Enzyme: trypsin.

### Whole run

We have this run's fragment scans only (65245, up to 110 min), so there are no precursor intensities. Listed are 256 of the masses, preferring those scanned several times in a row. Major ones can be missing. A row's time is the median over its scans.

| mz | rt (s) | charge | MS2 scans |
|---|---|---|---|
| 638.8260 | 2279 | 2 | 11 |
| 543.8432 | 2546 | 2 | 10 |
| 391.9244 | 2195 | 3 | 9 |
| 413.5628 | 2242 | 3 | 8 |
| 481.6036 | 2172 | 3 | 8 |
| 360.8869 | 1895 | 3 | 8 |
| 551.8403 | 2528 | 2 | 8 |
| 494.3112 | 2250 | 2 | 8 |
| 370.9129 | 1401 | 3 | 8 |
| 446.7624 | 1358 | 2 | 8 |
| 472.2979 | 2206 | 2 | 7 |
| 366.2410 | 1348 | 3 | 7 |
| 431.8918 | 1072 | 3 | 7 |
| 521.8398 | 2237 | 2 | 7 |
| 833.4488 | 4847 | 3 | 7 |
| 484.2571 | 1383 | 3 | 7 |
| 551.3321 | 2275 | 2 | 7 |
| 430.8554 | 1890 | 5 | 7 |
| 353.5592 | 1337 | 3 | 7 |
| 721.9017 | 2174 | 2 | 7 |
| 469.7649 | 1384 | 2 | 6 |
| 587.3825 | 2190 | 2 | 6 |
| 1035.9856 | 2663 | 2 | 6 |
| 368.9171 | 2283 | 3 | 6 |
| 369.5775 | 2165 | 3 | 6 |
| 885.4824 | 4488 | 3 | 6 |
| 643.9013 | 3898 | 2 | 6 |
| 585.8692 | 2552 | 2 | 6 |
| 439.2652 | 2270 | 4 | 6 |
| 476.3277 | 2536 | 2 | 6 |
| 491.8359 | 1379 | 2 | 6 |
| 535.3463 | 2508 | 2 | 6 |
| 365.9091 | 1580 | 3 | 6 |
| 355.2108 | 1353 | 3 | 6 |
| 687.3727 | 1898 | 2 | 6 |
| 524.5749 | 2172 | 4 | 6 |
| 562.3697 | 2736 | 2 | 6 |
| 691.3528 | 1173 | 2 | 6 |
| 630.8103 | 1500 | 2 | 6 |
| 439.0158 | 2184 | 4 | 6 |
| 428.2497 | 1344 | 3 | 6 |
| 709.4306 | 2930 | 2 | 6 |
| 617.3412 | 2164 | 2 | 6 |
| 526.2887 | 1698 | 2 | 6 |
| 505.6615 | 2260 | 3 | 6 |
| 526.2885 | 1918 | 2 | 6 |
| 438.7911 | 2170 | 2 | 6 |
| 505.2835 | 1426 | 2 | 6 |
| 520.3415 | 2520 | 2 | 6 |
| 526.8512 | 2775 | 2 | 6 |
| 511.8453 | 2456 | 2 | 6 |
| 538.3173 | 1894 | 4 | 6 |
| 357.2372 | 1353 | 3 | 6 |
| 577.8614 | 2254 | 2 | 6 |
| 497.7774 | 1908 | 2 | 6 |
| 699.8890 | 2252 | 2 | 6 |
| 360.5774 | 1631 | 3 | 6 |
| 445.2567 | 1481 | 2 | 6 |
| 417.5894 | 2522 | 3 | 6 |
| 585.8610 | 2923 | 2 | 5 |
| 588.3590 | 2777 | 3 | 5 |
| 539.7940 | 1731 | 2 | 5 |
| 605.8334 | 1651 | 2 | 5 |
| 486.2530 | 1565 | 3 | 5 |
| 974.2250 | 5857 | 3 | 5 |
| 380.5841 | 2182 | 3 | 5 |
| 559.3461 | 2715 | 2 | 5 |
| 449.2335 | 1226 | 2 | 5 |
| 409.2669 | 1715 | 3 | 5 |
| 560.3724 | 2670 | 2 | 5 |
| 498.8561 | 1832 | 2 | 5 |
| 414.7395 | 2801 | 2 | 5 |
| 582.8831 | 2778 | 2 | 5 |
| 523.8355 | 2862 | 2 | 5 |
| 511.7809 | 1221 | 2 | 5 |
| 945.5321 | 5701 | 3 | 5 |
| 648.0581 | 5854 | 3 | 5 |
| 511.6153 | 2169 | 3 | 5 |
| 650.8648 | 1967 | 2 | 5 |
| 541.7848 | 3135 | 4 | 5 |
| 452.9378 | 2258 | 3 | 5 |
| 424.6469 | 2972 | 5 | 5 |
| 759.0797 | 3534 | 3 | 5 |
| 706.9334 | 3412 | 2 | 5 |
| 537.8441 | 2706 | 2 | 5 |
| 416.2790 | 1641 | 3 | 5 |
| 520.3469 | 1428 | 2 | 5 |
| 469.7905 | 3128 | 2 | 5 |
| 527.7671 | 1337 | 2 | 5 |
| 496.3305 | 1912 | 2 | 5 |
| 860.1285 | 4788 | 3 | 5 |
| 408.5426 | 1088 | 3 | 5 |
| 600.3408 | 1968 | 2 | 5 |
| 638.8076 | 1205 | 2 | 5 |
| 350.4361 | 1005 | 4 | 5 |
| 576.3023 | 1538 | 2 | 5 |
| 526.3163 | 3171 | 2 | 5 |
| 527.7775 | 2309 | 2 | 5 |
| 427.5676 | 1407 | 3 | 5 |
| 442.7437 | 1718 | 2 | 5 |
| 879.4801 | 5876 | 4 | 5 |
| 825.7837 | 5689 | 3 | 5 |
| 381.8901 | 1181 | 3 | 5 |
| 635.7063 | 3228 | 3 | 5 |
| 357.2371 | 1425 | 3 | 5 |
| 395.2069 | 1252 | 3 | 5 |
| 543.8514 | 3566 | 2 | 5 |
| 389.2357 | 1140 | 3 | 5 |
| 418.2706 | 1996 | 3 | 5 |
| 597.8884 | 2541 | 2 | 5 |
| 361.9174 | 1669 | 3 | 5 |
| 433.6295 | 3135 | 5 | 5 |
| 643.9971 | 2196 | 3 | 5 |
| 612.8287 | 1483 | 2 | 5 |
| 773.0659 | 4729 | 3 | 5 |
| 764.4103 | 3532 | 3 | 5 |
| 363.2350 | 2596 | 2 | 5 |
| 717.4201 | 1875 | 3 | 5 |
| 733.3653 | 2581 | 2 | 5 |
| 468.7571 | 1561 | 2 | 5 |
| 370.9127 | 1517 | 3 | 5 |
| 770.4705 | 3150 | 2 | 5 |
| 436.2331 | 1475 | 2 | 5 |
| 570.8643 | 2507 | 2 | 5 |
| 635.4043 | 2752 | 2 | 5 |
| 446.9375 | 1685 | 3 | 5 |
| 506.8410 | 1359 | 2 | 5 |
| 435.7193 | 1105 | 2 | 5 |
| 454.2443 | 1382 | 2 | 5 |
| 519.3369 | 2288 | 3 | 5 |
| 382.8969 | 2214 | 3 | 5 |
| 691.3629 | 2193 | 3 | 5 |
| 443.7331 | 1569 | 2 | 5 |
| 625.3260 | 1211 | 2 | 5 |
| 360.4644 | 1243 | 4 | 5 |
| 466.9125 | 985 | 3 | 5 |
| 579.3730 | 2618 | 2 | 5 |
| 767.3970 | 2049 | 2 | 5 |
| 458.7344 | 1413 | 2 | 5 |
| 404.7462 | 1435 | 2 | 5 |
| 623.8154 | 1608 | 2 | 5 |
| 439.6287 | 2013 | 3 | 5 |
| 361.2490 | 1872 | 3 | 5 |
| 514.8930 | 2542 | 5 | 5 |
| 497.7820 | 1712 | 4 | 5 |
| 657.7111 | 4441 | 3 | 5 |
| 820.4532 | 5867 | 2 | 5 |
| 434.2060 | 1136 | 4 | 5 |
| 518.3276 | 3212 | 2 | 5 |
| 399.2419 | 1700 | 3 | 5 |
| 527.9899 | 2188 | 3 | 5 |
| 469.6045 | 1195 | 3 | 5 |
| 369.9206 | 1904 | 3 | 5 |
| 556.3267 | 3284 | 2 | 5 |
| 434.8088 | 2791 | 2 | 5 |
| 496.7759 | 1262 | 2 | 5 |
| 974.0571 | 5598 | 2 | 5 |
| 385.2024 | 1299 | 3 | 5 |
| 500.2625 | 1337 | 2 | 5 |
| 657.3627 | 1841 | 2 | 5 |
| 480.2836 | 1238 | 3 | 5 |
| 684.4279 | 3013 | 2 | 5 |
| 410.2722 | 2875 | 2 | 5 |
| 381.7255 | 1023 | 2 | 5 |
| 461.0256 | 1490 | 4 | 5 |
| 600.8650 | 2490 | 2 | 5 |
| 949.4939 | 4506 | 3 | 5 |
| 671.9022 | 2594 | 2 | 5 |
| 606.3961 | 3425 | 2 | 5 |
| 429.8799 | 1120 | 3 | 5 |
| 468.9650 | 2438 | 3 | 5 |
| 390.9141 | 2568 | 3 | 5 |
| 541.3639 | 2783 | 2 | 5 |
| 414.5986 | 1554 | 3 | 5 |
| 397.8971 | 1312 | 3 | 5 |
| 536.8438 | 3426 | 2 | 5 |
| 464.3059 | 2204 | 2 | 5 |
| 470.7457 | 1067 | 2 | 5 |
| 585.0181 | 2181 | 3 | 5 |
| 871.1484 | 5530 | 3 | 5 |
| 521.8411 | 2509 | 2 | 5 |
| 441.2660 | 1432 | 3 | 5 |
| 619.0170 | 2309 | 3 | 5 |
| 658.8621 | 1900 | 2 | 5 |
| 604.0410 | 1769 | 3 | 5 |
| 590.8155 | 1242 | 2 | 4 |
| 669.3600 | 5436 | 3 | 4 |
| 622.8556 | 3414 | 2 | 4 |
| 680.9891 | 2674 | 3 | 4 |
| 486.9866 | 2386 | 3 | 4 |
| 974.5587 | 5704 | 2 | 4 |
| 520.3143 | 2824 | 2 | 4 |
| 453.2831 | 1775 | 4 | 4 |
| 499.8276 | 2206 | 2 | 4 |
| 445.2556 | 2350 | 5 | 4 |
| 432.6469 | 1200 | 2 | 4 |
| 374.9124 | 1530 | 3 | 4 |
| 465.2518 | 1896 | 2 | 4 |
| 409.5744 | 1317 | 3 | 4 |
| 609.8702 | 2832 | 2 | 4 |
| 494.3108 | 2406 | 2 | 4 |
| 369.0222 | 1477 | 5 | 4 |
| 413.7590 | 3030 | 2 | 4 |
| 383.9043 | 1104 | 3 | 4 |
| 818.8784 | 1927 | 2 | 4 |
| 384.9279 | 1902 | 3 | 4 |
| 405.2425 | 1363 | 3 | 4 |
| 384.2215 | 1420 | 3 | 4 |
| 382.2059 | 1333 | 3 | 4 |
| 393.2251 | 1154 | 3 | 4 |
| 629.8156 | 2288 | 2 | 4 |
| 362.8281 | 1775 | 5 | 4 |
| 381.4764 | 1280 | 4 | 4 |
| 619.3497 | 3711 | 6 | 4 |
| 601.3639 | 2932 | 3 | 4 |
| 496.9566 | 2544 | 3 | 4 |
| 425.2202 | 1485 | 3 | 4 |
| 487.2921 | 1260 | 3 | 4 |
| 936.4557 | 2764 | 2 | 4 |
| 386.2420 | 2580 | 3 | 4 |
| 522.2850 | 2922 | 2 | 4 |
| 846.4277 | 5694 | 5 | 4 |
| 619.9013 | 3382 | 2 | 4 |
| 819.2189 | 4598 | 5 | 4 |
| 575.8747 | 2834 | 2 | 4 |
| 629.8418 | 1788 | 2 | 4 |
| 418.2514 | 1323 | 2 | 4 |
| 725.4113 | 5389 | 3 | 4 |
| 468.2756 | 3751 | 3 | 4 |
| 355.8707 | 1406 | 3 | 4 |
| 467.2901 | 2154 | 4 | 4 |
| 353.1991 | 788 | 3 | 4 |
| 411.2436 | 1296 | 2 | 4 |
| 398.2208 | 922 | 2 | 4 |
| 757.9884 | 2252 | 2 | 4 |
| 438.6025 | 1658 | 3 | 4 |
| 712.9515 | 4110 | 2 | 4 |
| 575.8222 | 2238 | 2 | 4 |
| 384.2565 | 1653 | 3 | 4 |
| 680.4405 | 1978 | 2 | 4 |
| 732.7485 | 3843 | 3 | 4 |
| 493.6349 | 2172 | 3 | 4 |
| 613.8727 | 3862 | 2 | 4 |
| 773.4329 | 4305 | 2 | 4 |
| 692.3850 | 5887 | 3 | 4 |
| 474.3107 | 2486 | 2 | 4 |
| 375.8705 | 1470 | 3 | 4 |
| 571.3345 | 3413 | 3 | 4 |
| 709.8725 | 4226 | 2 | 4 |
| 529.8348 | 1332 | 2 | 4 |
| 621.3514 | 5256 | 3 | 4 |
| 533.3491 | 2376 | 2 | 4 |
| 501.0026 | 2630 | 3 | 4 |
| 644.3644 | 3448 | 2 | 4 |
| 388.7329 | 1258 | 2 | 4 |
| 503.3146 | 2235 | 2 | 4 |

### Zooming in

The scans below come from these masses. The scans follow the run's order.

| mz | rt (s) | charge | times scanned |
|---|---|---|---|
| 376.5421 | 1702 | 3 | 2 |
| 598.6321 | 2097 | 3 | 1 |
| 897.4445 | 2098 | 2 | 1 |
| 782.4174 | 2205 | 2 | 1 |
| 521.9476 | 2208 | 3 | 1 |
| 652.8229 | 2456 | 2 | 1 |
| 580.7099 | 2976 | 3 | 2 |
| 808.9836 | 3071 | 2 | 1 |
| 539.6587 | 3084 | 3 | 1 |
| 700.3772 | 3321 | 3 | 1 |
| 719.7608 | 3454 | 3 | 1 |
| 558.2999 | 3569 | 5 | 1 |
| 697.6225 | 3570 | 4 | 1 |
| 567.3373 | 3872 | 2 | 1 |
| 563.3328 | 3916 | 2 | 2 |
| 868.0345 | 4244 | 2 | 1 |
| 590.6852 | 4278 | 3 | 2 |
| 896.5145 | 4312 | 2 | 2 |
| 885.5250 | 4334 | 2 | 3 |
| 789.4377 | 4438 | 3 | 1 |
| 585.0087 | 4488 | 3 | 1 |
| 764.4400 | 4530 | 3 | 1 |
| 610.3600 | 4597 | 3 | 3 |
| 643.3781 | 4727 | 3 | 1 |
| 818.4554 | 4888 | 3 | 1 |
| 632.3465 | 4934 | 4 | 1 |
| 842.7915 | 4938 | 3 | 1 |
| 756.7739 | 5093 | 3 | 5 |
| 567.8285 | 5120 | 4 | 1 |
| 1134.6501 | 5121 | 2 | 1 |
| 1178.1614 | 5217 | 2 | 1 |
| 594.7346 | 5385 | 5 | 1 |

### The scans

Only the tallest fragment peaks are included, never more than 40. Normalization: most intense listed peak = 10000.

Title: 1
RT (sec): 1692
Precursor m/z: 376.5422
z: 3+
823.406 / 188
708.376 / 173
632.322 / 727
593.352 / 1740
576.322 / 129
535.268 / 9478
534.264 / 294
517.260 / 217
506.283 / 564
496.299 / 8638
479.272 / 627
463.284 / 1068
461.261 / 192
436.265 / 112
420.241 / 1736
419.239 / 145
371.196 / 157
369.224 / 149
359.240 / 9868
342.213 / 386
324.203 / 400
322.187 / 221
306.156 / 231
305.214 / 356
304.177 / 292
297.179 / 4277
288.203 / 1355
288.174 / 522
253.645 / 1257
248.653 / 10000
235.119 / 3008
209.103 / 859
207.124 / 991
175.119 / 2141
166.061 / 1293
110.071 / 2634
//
First choice: [TMTpro]-DDPHALR (very strong, 99%)
Peaks accounted for: 110.071 (H immonium), 175.119 (y1), 207.124 (internal-PH-CO), 209.103 (internal-HA), 235.119 (internal-PH), 248.653 (y4^2), 288.203 (y2), 297.179 (y5^2), 305.214 (intact tag), 306.156 (internal-PHA), 322.187 (internal-HAL), 342.213 (y3-NH3), 359.240 (y3), 419.239 (internal-PHAL), 420.241 (b1), 479.272 (y4-NH3), 496.299 (y4), 517.260 (b2-H2O), 535.268 (b2), 576.322 (y5-NH3), 593.352 (y5), 632.322 (b3), 708.376 (y6)

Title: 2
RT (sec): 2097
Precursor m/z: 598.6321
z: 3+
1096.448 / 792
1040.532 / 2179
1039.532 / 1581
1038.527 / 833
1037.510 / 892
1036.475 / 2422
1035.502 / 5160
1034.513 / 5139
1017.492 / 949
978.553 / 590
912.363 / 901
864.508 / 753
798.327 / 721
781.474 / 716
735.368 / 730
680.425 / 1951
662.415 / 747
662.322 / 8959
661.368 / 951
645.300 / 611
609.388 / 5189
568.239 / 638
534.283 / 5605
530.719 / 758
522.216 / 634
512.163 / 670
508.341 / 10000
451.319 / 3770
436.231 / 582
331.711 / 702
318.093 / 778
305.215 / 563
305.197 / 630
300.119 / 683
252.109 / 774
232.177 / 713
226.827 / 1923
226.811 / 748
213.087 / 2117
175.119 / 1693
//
First choice: [Acetyl]-STSDDIHNTTATGK[TMTpro] (very strong, 99%)
Peaks accounted for: 213.087 (b2-H2O), 300.119 (b3-H2O), 305.197 (y3^2), 305.215 (intact tag), 318.093 (internal-SDD), 331.711 (y4-H2O^2), 451.319 (y1), 508.341 (y2), 609.388 (y3), 662.415 (y4-H2O), 680.425 (y4), 781.474 (y5), 798.327 (b7), 864.508 (y6-H2O), 912.363 (b8), 978.553 (y7-H2O), 1096.448 (b10-H2O)

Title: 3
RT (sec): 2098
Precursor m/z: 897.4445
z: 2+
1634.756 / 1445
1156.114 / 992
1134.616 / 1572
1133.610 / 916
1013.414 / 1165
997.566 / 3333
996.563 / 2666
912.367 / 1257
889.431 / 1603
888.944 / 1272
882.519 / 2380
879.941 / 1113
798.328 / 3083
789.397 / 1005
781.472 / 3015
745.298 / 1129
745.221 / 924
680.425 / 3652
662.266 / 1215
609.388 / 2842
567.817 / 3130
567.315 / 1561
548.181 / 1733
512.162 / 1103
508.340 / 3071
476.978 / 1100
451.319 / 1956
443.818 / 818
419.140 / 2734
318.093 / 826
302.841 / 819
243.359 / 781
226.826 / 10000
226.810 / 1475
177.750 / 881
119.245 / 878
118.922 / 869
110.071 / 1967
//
Same neutral mass as scan 2, in a different charge state and at about the same time. Recurring here: that scan's b7, b8, y1, y2, y3, y4 and y5.
First choice: [Acetyl]-STSDDIHNTTATGK[TMTpro] (very strong, 99%)
Peaks accounted for: 110.071 (H immonium), 318.093 (internal-SDD), 419.140 (internal-TSDD), 451.319 (y1), 508.340 (y2), 548.181 (b5), 567.315 (y8^2), 609.388 (y3), 680.425 (y4), 781.472 (y5), 798.328 (b7), 882.519 (y6), 912.367 (b8), 996.563 (y7), 997.566 (y7 iso1), 1013.414 (b9)

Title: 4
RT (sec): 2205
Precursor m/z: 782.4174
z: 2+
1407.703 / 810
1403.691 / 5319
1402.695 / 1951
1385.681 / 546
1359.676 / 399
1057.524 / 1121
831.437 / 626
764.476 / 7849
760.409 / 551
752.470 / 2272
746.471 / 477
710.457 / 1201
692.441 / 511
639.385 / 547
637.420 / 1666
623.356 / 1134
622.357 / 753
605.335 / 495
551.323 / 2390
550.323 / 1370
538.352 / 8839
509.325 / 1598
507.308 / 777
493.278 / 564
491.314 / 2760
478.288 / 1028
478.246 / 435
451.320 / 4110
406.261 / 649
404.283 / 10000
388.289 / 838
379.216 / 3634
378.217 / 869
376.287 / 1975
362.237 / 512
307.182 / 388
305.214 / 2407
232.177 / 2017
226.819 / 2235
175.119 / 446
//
First choice: [TMTpro]-TTPESEQALQR (strong, 90%)
Peaks accounted for: 175.119 (y1), 305.214 (intact tag), 406.261 (b1), 507.308 (b2), 831.437 (y7), 1057.524 (y9)

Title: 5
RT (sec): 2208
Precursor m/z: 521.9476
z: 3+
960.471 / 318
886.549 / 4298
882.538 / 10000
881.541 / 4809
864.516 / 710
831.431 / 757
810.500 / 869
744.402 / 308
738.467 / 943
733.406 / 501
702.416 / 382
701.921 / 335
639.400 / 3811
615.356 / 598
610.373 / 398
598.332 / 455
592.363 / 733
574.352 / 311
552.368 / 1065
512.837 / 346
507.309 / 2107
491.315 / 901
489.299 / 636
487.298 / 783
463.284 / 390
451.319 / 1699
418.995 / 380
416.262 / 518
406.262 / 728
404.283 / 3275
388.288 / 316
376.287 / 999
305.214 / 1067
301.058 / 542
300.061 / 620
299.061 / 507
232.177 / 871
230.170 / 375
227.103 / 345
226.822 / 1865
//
Same neutral mass as scan 4, in a different charge state and at about the same time. Shared peaks include that scan's b1, b2 and y7.
First choice: [TMTpro]-TTPESEQALQR (very strong, 99%)
Peaks accounted for: 305.214 (intact tag), 406.262 (b1), 416.262 (y3), 487.298 (y4), 489.299 (b2-H2O), 507.309 (b2), 598.332 (y5-NH3), 615.356 (y5), 733.406 (b4), 744.402 (y6), 831.431 (y7), 960.471 (y8)

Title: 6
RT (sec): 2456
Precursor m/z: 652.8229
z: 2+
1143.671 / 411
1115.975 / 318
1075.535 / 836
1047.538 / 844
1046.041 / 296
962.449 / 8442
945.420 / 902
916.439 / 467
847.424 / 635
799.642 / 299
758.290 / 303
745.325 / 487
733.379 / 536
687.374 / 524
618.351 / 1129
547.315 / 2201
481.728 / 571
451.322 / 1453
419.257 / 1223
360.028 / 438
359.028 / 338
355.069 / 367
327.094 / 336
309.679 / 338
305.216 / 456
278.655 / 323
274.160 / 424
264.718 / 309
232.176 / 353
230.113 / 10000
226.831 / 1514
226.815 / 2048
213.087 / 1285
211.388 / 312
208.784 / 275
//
First choice: [TMTpro]-NQAS[Formyl]NDLPN (strong, 90%)
Peaks accounted for: 213.087 (y2-NH3), 230.113 (y2), 305.216 (intact tag), 419.257 (b1), 547.315 (b2), 618.351 (b3), 733.379 (b4), 847.424 (b5), 945.420 (b6-NH3), 962.449 (b6), 1047.538 (a7), 1075.535 (b7)

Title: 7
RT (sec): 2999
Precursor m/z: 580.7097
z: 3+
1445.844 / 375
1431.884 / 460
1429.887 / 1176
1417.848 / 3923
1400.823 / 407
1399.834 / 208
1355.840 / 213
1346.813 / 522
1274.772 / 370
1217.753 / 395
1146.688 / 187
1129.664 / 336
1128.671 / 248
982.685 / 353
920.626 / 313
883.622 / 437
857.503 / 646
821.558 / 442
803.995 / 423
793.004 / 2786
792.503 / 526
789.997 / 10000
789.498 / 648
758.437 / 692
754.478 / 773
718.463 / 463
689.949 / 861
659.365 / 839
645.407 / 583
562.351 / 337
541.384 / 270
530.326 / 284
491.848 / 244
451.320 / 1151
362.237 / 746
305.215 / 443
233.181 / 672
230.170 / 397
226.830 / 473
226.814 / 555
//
First choice: [TMTpro]-GPAEVVK[TMTpro]K[TMTpro] (very strong, 99%)
Peaks accounted for: 305.215 (intact tag), 362.237 (b1), 451.320 (y1), 491.848 (y3^2), 530.326 (b3), 541.384 (y4^2), 645.407 (b7^2), 659.365 (b4), 689.949 (y7^2), 758.437 (b5), 857.503 (b6), 883.622 (y2), 982.685 (y3)

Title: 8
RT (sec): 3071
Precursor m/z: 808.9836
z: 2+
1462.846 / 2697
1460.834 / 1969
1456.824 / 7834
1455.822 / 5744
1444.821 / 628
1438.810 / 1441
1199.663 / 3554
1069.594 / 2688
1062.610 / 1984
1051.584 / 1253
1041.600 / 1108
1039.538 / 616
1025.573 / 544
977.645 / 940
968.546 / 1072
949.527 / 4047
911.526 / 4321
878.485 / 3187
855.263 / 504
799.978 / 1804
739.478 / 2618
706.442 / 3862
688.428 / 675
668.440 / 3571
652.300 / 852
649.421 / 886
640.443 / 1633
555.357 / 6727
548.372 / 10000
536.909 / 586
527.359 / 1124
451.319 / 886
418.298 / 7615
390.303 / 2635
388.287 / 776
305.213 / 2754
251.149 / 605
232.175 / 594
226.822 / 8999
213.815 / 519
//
First choice: [TMTpro]-IHLAGDGTPK[TMTpro] (very strong, 99%)
Peaks accounted for: 251.149 (internal-HL), 305.213 (intact tag), 390.303 (a1), 418.298 (b1), 451.319 (y1), 527.359 (a2), 548.372 (y2), 555.357 (b2), 640.443 (a3), 649.421 (y3), 668.440 (b3), 688.428 (y4-H2O), 706.442 (y4), 739.478 (b4), 799.978 (precursor-H2O^2), 878.485 (y6), 911.526 (b6), 949.527 (y7), 968.546 (b7), 1041.600 (a8), 1051.584 (b8-H2O), 1062.610 (y8), 1069.594 (b8), 1199.663 (y9)

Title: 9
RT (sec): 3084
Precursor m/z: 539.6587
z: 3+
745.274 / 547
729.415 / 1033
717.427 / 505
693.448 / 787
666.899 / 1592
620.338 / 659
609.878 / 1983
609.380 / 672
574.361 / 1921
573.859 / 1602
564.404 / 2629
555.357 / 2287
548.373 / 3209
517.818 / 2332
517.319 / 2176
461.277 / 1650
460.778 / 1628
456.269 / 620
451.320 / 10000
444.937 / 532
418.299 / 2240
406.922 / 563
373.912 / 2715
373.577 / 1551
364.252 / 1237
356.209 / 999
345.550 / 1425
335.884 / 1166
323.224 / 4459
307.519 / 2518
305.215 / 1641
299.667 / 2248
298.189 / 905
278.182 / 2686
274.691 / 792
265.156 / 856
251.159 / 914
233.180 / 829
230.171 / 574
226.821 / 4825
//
Same neutral mass as scan 8, at another charge and at about the same time. Recurring here: scan 8's b1, b2, y1 and y2.
First choice: [TMTpro]-IHLAGDGTPK[TMTpro] (very strong, 98%)
Peaks accounted for: 274.691 (y2^2), 278.182 (b2^2), 305.215 (intact tag), 418.299 (b1), 451.320 (y1), 456.269 (b6^2), 548.373 (y2), 555.357 (b2)

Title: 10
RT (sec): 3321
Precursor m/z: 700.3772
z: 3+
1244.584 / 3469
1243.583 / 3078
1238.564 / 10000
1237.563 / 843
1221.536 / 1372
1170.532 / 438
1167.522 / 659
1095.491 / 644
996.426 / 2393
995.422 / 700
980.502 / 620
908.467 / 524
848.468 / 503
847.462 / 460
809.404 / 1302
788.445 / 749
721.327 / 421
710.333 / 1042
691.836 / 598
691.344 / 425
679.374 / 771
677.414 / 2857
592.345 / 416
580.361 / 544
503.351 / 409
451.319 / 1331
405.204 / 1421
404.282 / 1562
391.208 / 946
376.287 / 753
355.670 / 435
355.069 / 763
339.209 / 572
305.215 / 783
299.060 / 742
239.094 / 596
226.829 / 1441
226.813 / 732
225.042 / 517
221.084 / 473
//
First choice: [TMTpro]-EM[Oxidation]EVVDATVQPEK[TMTpro] (very strong, 99%)
Peaks accounted for: 305.215 (intact tag), 339.209 (y3^2), 451.319 (y1), 580.361 (y2), 677.414 (y3), 710.333 (b3), 788.445 (y4-NH3), 809.404 (b4), 908.467 (b5)

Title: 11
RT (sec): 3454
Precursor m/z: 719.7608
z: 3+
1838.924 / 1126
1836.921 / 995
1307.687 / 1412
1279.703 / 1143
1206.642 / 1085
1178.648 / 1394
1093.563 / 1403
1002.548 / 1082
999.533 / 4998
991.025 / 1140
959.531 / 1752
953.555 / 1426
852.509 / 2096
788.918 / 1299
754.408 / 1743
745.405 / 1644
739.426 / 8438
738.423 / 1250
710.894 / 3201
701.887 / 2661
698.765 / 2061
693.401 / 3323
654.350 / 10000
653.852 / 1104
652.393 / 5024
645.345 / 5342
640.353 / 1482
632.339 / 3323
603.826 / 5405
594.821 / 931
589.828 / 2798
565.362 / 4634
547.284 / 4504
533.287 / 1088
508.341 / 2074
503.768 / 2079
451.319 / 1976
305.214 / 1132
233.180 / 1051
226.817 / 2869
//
First choice: [TMTpro]-K[TMTpro]LEQENQDLK[TMTpro] (very weak, 30%); else other (moderate, 70%)
Peaks accounted for: 589.828 (y7^2), 645.345 (y8-H2O^2), 654.350 (y8^2), 701.887 (y9-H2O^2), 710.894 (y9^2), 1178.648 (y7), 1307.687 (y8)

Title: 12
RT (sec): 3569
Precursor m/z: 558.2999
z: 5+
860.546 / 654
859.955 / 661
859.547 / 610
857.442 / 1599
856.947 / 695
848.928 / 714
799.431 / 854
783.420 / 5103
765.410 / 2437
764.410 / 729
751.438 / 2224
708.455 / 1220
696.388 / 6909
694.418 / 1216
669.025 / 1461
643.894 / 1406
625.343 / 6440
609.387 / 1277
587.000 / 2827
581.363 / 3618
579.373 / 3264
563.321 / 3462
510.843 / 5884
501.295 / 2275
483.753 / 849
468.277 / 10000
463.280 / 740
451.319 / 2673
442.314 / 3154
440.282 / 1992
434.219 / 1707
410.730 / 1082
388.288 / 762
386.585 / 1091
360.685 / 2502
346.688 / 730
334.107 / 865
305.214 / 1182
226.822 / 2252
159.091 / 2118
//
First choice: [TMTpro]-YLDSMDAWNTEHHK[TMTpro]K[TMTpro] (very strong, 99%)
Peaks accounted for: 159.091 (W immonium), 305.214 (intact tag), 334.107 (internal-DSM), 386.585 (y4^3), 440.282 (a1), 442.314 (y2^2), 451.319 (y1), 463.280 (y6^3), 468.277 (b1), 501.295 (y7^3), 510.843 (y3^2), 563.321 (y8^3), 579.373 (y4^2), 581.363 (b2), 587.000 (y9^3), 625.343 (y10^3), 643.894 (y5^2), 669.025 (y11^3), 694.418 (y6^2), 696.388 (b3), 751.438 (y7^2), 765.410 (b4-H2O), 783.420 (b4)

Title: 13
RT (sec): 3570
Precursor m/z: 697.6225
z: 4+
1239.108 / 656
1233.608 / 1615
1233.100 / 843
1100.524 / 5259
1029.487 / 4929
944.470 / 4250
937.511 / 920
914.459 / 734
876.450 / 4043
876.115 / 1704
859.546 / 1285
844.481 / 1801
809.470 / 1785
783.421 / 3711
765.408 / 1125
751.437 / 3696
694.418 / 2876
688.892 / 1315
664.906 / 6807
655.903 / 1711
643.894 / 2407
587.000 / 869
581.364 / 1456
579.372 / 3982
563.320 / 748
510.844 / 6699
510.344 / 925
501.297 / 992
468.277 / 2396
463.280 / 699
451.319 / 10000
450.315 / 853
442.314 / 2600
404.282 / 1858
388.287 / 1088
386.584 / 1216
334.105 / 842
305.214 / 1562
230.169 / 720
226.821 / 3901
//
Same neutral mass as scan 12, in a different charge state and at about the same time. Recurring here: scan 12's y4^3, y5^2, y6^2, y6^3, y7^2, y7^3, y8^3 and y9^3.
First choice: [TMTpro]-YLDSMDAWNTEHHK[TMTpro]K[TMTpro] (very strong, 99%)
Peaks accounted for: 305.214 (intact tag), 334.105 (internal-DSM), 386.584 (y4^3), 442.314 (y2^2), 451.319 (y1), 463.280 (y6^3), 468.277 (b1), 501.297 (y7^3), 510.844 (y3^2), 563.320 (y8^3), 579.372 (y4^2), 581.364 (b2), 587.000 (y9^3), 643.894 (y5^2), 694.418 (y6^2), 751.437 (y7^2), 765.408 (b4-H2O), 783.421 (b4), 844.481 (y8^2), 914.459 (b5), 937.511 (y10^2), 1029.487 (b6), 1100.524 (b7)

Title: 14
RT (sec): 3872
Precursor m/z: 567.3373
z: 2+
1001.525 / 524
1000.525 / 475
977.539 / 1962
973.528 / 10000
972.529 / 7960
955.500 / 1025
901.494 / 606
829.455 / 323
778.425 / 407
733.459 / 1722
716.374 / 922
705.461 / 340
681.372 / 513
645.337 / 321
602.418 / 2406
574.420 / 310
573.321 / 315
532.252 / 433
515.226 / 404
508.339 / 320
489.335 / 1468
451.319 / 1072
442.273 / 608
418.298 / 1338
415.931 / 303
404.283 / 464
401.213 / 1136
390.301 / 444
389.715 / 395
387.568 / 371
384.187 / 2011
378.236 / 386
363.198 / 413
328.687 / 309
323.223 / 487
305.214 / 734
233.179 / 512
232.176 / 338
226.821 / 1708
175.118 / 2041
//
First choice: [TMTpro]-LALMPQ[Deamidated]R (very strong, 98%)
Peaks accounted for: 175.118 (y1), 305.214 (intact tag), 384.187 (y3-NH3), 390.301 (a1), 401.213 (y3), 418.298 (b1), 489.335 (b2), 515.226 (y4-NH3), 532.252 (y4), 574.420 (a3), 602.418 (b3), 645.337 (y5), 705.461 (a4), 716.374 (y6), 733.459 (b4)

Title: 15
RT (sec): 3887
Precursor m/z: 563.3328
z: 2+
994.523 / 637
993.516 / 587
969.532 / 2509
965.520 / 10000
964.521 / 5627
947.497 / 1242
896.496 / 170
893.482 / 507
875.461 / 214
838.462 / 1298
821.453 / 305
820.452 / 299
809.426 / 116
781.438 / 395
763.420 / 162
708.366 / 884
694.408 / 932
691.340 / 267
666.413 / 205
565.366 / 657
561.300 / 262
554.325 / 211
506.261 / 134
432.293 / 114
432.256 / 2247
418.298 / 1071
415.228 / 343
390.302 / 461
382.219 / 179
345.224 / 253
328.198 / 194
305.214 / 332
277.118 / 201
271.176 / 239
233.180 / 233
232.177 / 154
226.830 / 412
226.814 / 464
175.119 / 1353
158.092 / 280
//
First choice: [TMTpro]-IFESGLR (very strong, 99%)
Peaks accounted for: 158.092 (y1-NH3), 175.119 (y1), 271.176 (y2-NH3), 305.214 (intact tag), 328.198 (y3-NH3), 345.224 (y3), 390.302 (a1), 415.228 (y4-NH3), 418.298 (b1), 432.256 (y4), 554.325 (precursor-H2O^2), 561.300 (y5), 565.366 (b2), 666.413 (a3), 691.340 (y6-NH3), 694.408 (b3), 708.366 (y6), 781.438 (b4), 820.452 (b5-H2O), 821.453 (b5-H2O iso1), 838.462 (b5)

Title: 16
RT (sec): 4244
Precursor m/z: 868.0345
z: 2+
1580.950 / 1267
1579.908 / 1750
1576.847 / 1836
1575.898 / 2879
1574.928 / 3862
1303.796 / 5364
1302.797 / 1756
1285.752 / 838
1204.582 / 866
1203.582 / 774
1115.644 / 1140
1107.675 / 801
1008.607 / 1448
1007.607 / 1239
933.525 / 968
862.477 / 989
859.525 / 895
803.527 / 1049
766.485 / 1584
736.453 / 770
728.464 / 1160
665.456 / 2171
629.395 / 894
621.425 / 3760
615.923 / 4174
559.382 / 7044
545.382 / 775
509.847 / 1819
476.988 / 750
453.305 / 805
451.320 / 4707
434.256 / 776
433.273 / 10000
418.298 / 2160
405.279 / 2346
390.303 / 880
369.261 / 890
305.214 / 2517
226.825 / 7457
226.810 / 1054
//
First choice: [TMTpro]-QPVVTGLDGLK[TMTpro] (very strong, 99%)
Peaks accounted for: 305.214 (intact tag), 405.279 (a1), 433.273 (b1), 451.320 (y1), 621.425 (y3), 629.395 (b3), 728.464 (b4), 736.453 (y4), 859.525 (precursor-NH3^2), 1007.607 (y7), 1008.607 (y7 iso1), 1302.797 (y10)

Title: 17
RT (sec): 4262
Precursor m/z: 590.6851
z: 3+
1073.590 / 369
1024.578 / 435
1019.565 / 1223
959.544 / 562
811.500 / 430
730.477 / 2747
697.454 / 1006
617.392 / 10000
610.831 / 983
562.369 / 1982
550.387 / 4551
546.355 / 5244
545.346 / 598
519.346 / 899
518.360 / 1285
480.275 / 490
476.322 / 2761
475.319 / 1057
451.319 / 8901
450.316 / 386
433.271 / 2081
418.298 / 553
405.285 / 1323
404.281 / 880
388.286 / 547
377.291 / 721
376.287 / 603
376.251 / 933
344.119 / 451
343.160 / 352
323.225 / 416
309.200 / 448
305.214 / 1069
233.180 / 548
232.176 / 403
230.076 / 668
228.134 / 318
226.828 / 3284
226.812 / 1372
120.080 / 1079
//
First choice: [TMTpro]-AGIALNDNFVK[TMTpro] (very strong, 99%)
Peaks accounted for: 120.080 (F immonium), 228.134 (internal-LN), 230.076 (internal-ND), 305.214 (intact tag), 343.160 (internal-LND), 344.119 (internal-NDN), 376.251 (b1), 433.271 (b2), 451.319 (y1), 518.360 (a3), 546.355 (b3), 550.387 (y2), 617.392 (b4), 697.454 (y3), 730.477 (b5), 811.500 (y4), 959.544 (b7), 1073.590 (b8)

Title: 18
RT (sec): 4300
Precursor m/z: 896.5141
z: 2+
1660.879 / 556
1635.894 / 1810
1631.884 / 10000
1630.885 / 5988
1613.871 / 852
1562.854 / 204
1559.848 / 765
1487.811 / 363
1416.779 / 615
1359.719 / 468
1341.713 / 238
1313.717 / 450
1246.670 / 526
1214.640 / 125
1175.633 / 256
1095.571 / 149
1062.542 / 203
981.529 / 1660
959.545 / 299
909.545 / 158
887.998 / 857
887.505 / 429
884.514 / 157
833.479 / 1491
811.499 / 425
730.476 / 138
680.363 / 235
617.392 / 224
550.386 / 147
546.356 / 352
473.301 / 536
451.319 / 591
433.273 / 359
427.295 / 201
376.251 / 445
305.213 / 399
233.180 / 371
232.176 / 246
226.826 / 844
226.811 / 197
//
Compared with scan 17, this peptide measures about 21.98 Da heavier. Shared peaks include scan 17's b1, b2, b3, b4, b5, y1, y2 and y4. Moved by the same mass: that scan's b7 to 981.529, b8 to 1095.571.
First choice: [TMTpro]-AGIALNDNFVK[TMTpro] with a sodium ion in place of a proton (+21.982 Da) (unlocalised) (strong, 90%)
Peaks accounted for: 305.213 (intact tag), 376.251 (b1), 433.273 (b2), 451.319 (y1), 546.356 (b3), 550.386 (y2), 617.392 (b4), 730.476 (b5), 811.499 (y4), 887.505 (precursor-H2O^2), 887.998 (precursor-NH3^2), 981.529 (b7), 1062.542 (y6), 1095.571 (b8), 1175.633 (y7), 1246.670 (y8), 1313.717 (a10), 1341.713 (b10), 1416.779 (y10)

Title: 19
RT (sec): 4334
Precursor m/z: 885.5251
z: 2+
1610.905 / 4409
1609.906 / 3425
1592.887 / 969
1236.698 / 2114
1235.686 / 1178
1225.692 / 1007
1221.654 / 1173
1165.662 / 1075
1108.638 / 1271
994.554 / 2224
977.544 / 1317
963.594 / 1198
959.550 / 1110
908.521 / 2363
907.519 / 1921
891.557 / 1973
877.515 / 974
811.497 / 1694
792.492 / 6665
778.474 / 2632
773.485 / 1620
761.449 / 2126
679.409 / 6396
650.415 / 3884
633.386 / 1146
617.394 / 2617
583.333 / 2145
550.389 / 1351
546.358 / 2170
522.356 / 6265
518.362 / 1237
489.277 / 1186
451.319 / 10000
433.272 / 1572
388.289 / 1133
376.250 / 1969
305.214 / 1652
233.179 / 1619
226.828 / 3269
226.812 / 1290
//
Same neutral mass as scan 17, at another charge. The peaks in common include that scan's b1, b2, b3, b4, b7, y1, y2 and y4.
First choice: [TMTpro]-AGIALNDNFVK[TMTpro] (very strong, 99%)
Peaks accounted for: 305.214 (intact tag), 376.250 (b1), 433.272 (b2), 451.319 (y1), 518.362 (a3), 546.358 (b3), 550.389 (y2), 617.394 (b4), 811.497 (y4), 908.521 (y5-H2O), 959.550 (b7)

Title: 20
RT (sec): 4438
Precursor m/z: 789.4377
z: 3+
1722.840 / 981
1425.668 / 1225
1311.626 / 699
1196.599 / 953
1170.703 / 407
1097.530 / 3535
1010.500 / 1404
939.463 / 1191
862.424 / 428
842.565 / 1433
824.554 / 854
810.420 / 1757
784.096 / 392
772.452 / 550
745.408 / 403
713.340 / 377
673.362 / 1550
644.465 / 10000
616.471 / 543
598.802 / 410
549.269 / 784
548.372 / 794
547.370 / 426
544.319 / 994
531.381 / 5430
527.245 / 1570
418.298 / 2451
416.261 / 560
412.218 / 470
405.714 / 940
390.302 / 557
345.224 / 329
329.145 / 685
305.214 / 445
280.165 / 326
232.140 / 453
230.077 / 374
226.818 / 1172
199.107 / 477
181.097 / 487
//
First choice: [TMTpro]-ILIPTVNDVSAEHEQALGR (very strong, 99%)
Peaks accounted for: 181.097 (internal-PT-H2O), 199.107 (internal-PT), 230.077 (internal-ND), 232.140 (y2), 305.214 (intact tag), 329.145 (internal-VND), 345.224 (y3), 390.302 (a1), 405.714 (y7^2), 412.218 (internal-PTVN), 416.261 (y4), 418.298 (b1), 527.245 (internal-PTVND), 531.381 (b2), 544.319 (y5), 549.269 (y10^2), 598.802 (y11^2), 616.471 (a3), 644.465 (b3), 673.362 (y6), 713.340 (y13^2), 810.420 (y7), 824.554 (b5-H2O), 842.565 (b5), 939.463 (y8), 1010.500 (y9), 1097.530 (y10), 1170.703 (b8), 1196.599 (y11), 1311.626 (y12), 1425.668 (y13), 1722.840 (y16)

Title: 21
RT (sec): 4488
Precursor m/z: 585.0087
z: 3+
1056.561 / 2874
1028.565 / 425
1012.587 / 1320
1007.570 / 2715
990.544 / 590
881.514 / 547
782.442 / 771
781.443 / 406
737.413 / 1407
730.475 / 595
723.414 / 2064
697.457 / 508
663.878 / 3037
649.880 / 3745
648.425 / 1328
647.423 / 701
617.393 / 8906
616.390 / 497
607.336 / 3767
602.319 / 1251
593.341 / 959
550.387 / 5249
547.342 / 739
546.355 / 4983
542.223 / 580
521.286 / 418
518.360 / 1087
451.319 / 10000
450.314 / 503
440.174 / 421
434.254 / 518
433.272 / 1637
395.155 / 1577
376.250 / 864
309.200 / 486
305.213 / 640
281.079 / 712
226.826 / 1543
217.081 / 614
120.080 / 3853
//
First choice: [TMTpro]-AGIALN[Ammonia-loss]DNFVK[TMTpro] (very weak, 35%); else [TMTpro]-AGIALNDN[Ammonia-loss]FVK[TMTpro] (very weak, 35%); else other (very weak, 30%)
Peaks accounted for, assuming the first: 120.080 (F immonium), 305.213 (intact tag), 376.250 (b1), 433.272 (b2), 440.174 (internal-LN[Ammonia-loss]DN), 451.319 (y1), 518.360 (a3), 546.355 (b3), 550.387 (y2), 617.393 (b4), 697.457 (y3), 730.475 (b5), 1028.565 (a8), 1056.561 (b8)

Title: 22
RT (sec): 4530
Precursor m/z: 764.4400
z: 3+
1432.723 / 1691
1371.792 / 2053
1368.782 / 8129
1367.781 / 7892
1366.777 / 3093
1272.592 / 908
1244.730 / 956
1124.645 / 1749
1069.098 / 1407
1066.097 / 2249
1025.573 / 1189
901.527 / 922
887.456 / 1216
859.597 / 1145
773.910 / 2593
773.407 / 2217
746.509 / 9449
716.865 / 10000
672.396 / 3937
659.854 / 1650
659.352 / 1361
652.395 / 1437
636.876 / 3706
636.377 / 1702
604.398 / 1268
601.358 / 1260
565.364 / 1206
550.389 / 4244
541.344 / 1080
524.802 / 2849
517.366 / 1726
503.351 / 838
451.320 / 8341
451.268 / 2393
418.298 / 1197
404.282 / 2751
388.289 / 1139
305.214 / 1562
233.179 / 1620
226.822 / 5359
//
First choice: no confident match

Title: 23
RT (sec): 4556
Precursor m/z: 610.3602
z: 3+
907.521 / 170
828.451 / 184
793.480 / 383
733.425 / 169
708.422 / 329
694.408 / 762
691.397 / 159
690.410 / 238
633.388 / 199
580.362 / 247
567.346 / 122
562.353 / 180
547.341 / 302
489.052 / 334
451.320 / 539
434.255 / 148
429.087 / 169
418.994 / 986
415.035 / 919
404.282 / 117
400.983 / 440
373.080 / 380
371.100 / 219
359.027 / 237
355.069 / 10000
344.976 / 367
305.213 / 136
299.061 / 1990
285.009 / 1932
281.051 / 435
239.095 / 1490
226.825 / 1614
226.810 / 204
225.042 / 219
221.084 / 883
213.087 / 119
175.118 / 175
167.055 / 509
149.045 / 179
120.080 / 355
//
First choice: [TMTpro]-Q[Deamidated]LFVNTLQEK[TMTpro] (strong, 90%)
Peaks accounted for: 120.080 (F immonium), 305.213 (intact tag), 434.255 (b1), 451.320 (y1), 547.341 (b2), 562.353 (y2-H2O), 580.362 (y2), 690.410 (y3-H2O), 691.397 (y3-NH3), 694.408 (b3), 708.422 (y3), 793.480 (b4), 907.521 (b5)

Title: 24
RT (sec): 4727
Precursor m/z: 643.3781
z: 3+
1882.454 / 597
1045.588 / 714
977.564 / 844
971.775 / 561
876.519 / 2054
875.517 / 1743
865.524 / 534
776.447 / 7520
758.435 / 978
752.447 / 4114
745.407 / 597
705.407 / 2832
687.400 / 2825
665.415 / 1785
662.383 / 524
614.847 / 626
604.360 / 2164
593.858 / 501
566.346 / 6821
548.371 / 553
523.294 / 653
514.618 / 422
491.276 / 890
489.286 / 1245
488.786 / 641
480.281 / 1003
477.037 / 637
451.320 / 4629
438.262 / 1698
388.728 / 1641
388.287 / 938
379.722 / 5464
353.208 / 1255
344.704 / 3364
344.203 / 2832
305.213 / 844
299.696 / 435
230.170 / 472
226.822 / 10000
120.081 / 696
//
First choice: [TMTpro]-DALTAVTSLSVDK[TMTpro] (very strong, 99%)
Peaks accounted for: 305.213 (intact tag), 451.320 (y1), 491.276 (b2), 566.346 (y2), 604.360 (b3), 665.415 (y3), 687.400 (b4-H2O), 705.407 (b4), 752.447 (y4), 758.435 (b5-H2O), 776.447 (b5), 865.524 (y5), 875.517 (b6), 1045.588 (b8-H2O)

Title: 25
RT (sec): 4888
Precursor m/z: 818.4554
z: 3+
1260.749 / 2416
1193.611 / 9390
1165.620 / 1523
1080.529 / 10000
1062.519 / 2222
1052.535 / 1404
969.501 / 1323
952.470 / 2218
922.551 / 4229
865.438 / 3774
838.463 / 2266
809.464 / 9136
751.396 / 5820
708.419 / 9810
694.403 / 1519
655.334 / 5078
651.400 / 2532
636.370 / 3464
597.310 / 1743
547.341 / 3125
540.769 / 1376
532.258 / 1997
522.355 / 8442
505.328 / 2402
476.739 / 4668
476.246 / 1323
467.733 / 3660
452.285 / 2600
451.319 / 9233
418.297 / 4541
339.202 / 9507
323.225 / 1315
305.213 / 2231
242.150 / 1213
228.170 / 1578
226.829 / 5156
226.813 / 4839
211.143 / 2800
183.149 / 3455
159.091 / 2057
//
First choice: [TMTpro]-LSMDNSQLPLQLTGEAK[TMTpro] (very strong, 99%)
Peaks accounted for: 183.149 (internal-LP-CO), 211.143 (internal-LP), 242.150 (internal-QL), 305.213 (intact tag), 339.202 (internal-QLP), 418.297 (b1), 451.319 (y1), 452.285 (internal-QLPL), 505.328 (b2), 522.355 (y2), 636.370 (b3), 651.400 (y3), 708.419 (y4), 751.396 (b4), 809.464 (y5), 865.438 (b5), 922.551 (y6), 952.470 (b6), 1052.535 (a7), 1062.519 (b7-H2O), 1080.529 (b7), 1165.620 (a8), 1193.611 (b8), 1260.749 (y9)

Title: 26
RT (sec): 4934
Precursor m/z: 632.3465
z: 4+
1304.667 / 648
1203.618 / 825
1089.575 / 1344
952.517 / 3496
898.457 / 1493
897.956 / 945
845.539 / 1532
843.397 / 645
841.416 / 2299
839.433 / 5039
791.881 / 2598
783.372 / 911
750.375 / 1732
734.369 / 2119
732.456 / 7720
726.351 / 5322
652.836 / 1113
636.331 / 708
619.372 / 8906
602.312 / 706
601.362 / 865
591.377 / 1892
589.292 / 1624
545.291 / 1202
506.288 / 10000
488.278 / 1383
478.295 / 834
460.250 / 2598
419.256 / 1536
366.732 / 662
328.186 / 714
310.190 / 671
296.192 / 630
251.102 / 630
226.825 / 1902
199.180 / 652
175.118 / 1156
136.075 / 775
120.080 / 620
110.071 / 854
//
First choice: [TMTpro]-NSILLVDYTNHLIHEGVER (very strong, 99%)
Peaks accounted for: 110.071 (H immonium), 136.075 (Y immonium), 175.118 (y1), 328.186 (internal-LVD), 419.256 (b1), 460.250 (y4), 478.295 (a2), 488.278 (b2-H2O), 506.288 (b2), 545.291 (y9^2), 589.292 (y5), 591.377 (a3), 601.362 (b3-H2O), 602.312 (y10^2), 619.372 (b3), 652.836 (y11^2), 726.351 (y6), 732.456 (b4), 734.369 (y12^2), 783.372 (y13-NH3^2), 791.881 (y13^2), 839.433 (y7), 841.416 (y14^2), 845.539 (b5), 897.956 (y15^2), 898.457 (y15^2 iso1), 952.517 (y8), 1089.575 (y9), 1203.618 (y10), 1304.667 (y11)

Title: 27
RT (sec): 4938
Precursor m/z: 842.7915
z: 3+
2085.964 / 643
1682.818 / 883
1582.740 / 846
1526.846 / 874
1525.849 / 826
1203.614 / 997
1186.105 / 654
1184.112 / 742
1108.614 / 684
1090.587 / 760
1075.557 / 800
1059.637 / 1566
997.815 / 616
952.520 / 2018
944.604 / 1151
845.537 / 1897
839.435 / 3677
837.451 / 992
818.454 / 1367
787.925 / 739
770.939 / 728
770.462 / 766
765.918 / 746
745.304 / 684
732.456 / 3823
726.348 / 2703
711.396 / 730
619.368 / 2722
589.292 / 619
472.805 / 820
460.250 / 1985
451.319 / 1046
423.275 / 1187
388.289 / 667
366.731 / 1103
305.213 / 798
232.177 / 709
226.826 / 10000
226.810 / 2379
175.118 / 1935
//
Same neutral mass as scan 26, in a different charge state and at about the same time. Recurring here: scan 26's b5, y1, y4, y5, y6, y7, y8 and y10.
First choice: [TMTpro]-NSILLVDYTNHLIHEGVER (very strong, 99%)
Peaks accounted for: 175.118 (y1), 305.213 (intact tag), 460.250 (y4), 589.292 (y5), 619.368 (b3), 726.348 (y6), 732.456 (b4), 787.925 (b11^2), 839.435 (y7), 845.537 (b5), 944.604 (b6), 952.520 (y8), 1059.637 (b7), 1203.614 (y10), 1582.740 (y13)

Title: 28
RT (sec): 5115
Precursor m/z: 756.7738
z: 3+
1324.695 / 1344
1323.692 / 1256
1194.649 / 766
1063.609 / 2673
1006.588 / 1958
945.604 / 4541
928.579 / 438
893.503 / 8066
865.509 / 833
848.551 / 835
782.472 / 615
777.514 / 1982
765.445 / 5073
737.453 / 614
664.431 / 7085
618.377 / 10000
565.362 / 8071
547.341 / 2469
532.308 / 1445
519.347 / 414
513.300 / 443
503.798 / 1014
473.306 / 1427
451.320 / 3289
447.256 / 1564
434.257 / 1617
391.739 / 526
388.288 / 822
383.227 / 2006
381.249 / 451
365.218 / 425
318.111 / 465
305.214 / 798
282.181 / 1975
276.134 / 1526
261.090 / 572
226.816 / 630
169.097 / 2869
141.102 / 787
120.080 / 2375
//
First choice: [TMTpro]-ELAFQIGMEPAIVNK[TMTpro] (strong, 90%)
Peaks accounted for: 120.080 (F immonium), 141.102 (internal-PA-CO), 169.097 (internal-PA), 261.090 (internal-ME), 276.134 (internal-FQ), 282.181 (internal-PAI), 305.214 (intact tag), 318.111 (internal-GME), 381.249 (internal-PAIV), 434.257 (b1), 451.320 (y1), 473.306 (y6^2), 519.347 (a2), 547.341 (b2), 565.362 (y2), 618.377 (b3), 664.431 (y3), 737.453 (a4), 765.445 (b4), 777.514 (y4), 848.551 (y5), 865.509 (a5), 893.503 (b5), 928.579 (y6-NH3), 945.604 (y6), 1006.588 (b6), 1063.609 (b7), 1194.649 (b8), 1323.692 (b9), 1324.695 (b9 iso1)

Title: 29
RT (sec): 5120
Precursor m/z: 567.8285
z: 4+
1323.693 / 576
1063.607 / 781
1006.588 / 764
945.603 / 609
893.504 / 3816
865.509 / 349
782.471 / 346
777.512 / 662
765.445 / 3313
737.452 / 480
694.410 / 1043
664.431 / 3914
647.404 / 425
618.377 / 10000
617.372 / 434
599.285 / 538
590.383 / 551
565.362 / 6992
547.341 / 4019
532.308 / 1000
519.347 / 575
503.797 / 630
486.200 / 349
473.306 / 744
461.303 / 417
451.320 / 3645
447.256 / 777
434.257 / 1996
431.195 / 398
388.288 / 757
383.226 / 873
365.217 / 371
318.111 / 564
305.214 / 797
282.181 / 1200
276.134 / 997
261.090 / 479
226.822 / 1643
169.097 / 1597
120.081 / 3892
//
Same neutral mass as scan 28, in a different charge state and at about the same time. Shared peaks include scan 28's b7, b9, y1, y2, y3, y4, y6 and y6^2.
First choice: [TMTpro]-ELAFQIGMEPAIVNK[TMTpro] (very strong, 99%)
Peaks accounted for: 120.081 (F immonium), 169.097 (internal-PA), 261.090 (internal-ME), 276.134 (internal-FQ), 282.181 (internal-PAI), 305.214 (intact tag), 318.111 (internal-GME), 431.195 (internal-IGME), 434.257 (b1), 451.320 (y1), 473.306 (y6^2), 519.347 (a2), 547.341 (b2), 565.362 (y2), 590.383 (a3), 618.377 (b3), 647.404 (y3-NH3), 664.431 (y3), 737.452 (a4), 765.445 (b4), 777.512 (y4), 865.509 (a5), 893.504 (b5), 945.603 (y6), 1006.588 (b6), 1063.607 (b7), 1323.693 (b9)

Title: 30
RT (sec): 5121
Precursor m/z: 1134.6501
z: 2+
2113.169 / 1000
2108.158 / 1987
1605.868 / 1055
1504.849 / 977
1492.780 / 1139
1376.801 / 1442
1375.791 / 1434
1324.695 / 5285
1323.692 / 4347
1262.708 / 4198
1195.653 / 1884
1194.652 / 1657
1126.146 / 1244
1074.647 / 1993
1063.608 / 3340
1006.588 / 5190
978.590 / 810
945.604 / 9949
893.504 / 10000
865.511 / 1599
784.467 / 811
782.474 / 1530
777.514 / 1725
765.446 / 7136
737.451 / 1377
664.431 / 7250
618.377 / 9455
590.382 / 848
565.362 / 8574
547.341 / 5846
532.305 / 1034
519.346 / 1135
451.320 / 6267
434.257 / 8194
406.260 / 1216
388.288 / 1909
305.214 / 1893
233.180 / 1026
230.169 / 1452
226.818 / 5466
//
Same neutral mass as scan 29, at another charge and at about the same time. Shared peaks include scan 29's b6, b7, b9, y1, y2, y3, y4 and y6.
First choice: [TMTpro]-ELAFQIGMEPAIVNK[TMTpro] (very strong, 99%)
Peaks accounted for: 305.214 (intact tag), 406.260 (a1), 434.257 (b1), 451.320 (y1), 519.346 (a2), 547.341 (b2), 565.362 (y2), 590.382 (a3), 618.377 (b3), 664.431 (y3), 737.451 (a4), 765.446 (b4), 777.514 (y4), 865.511 (a5), 893.504 (b5), 945.604 (y6), 978.590 (a6), 1006.588 (b6), 1063.608 (b7), 1074.647 (y7), 1194.652 (b8), 1195.653 (b8 iso1), 1262.708 (y9), 1323.692 (b9), 1324.695 (b9 iso1), 1375.791 (y10), 1376.801 (y10 iso1)

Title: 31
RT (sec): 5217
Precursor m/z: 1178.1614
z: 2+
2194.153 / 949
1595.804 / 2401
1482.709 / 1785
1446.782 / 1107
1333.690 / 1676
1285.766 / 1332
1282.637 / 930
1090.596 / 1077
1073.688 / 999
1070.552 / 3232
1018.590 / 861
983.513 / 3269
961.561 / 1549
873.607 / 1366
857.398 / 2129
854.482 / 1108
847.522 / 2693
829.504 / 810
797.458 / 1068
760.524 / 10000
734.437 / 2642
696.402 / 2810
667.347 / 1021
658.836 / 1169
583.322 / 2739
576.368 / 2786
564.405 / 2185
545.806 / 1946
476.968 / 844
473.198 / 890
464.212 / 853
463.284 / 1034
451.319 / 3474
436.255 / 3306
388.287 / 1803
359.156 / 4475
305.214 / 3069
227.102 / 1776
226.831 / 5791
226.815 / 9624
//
First choice: [TMTpro]-MFITGESPDEALPVLK[TMTpro] (very strong, 99%)
Peaks accounted for: 305.214 (intact tag), 436.255 (b1), 451.319 (y1), 564.405 (y2), 583.322 (b2), 696.402 (b3), 760.524 (y4), 797.458 (b4), 854.482 (b5), 873.607 (y5), 983.513 (b6), 1070.552 (b7), 1073.688 (y7), 1282.637 (b9), 1285.766 (y9), 1482.709 (b11), 1595.804 (b12)

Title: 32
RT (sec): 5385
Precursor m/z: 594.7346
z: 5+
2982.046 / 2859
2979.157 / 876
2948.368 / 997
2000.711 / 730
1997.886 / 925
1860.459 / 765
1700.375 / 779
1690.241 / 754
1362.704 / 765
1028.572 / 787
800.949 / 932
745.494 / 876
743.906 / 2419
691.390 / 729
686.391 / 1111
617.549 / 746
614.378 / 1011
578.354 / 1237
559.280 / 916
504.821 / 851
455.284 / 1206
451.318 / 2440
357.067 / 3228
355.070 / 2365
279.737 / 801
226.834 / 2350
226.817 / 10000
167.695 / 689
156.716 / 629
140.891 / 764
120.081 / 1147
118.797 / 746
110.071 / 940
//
First choice: [TMTpro]-K[TMTpro]GDVFTDDLIETWVQYK[TMTpro] (strong, 90%)
Peaks accounted for: 120.081 (F immonium), 451.318 (y1), 455.284 (b3^2), 504.821 (b4^2), 578.354 (b5^2), 614.378 (y2), 686.391 (b7^2), 743.906 (b8^2)

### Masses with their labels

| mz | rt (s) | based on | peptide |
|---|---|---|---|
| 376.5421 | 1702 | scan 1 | [TMTpro]-DDPHALR |
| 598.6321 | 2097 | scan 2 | [Acetyl]-STSDDIHNTTATGK[TMTpro] |
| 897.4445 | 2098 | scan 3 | [Acetyl]-STSDDIHNTTATGK[TMTpro] |
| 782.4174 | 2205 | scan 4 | [TMTpro]-TTPESEQALQR |
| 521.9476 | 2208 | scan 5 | [TMTpro]-TTPESEQALQR |
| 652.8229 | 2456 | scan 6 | [TMTpro]-NQAS[Formyl]NDLPN |
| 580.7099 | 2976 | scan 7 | [TMTpro]-GPAEVVK[TMTpro]K[TMTpro] |
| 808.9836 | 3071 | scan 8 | [TMTpro]-IHLAGDGTPK[TMTpro] |
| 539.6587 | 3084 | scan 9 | [TMTpro]-IHLAGDGTPK[TMTpro] |
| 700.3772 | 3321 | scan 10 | [TMTpro]-EM[Oxidation]EVVDATVQPEK[TMTpro] |
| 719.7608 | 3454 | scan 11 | [TMTpro]-K[TMTpro]LEQENQDLK[TMTpro] (only a guess) |
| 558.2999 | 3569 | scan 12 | [TMTpro]-YLDSMDAWNTEHHK[TMTpro]K[TMTpro] |
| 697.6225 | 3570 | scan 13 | [TMTpro]-YLDSMDAWNTEHHK[TMTpro]K[TMTpro] |
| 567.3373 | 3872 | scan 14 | [TMTpro]-LALMPQ[Deamidated]R |
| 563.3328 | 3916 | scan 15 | [TMTpro]-IFESGLR |
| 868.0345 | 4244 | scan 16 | [TMTpro]-QPVVTGLDGLK[TMTpro] |
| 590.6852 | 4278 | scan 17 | [TMTpro]-AGIALNDNFVK[TMTpro] |
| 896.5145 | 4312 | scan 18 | [TMTpro]-AGIALNDNFVK[TMTpro] plus a sodium ion in place of a proton (+21.982 Da), site not determined |
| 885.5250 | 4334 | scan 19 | [TMTpro]-AGIALNDNFVK[TMTpro] |
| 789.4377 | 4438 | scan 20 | [TMTpro]-ILIPTVNDVSAEHEQALGR |
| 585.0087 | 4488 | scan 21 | [TMTpro]-AGIALN[Ammonia-loss]DNFVK[TMTpro] (only a guess) |
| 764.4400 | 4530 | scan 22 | unknown |
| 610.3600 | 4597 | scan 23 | [TMTpro]-Q[Deamidated]LFVNTLQEK[TMTpro] |
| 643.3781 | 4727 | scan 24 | [TMTpro]-DALTAVTSLSVDK[TMTpro] |
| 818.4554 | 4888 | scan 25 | [TMTpro]-LSMDNSQLPLQLTGEAK[TMTpro] |
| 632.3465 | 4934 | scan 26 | [TMTpro]-NSILLVDYTNHLIHEGVER |
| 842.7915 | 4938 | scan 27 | [TMTpro]-NSILLVDYTNHLIHEGVER |
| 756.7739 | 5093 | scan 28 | [TMTpro]-ELAFQIGMEPAIVNK[TMTpro] |
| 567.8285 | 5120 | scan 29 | [TMTpro]-ELAFQIGMEPAIVNK[TMTpro] |
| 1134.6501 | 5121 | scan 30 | [TMTpro]-ELAFQIGMEPAIVNK[TMTpro] |
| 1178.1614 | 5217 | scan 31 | [TMTpro]-MFITGESPDEALPVLK[TMTpro] |
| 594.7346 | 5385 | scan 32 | [TMTpro]-K[TMTpro]GDVFTDDLIETWVQYK[TMTpro] |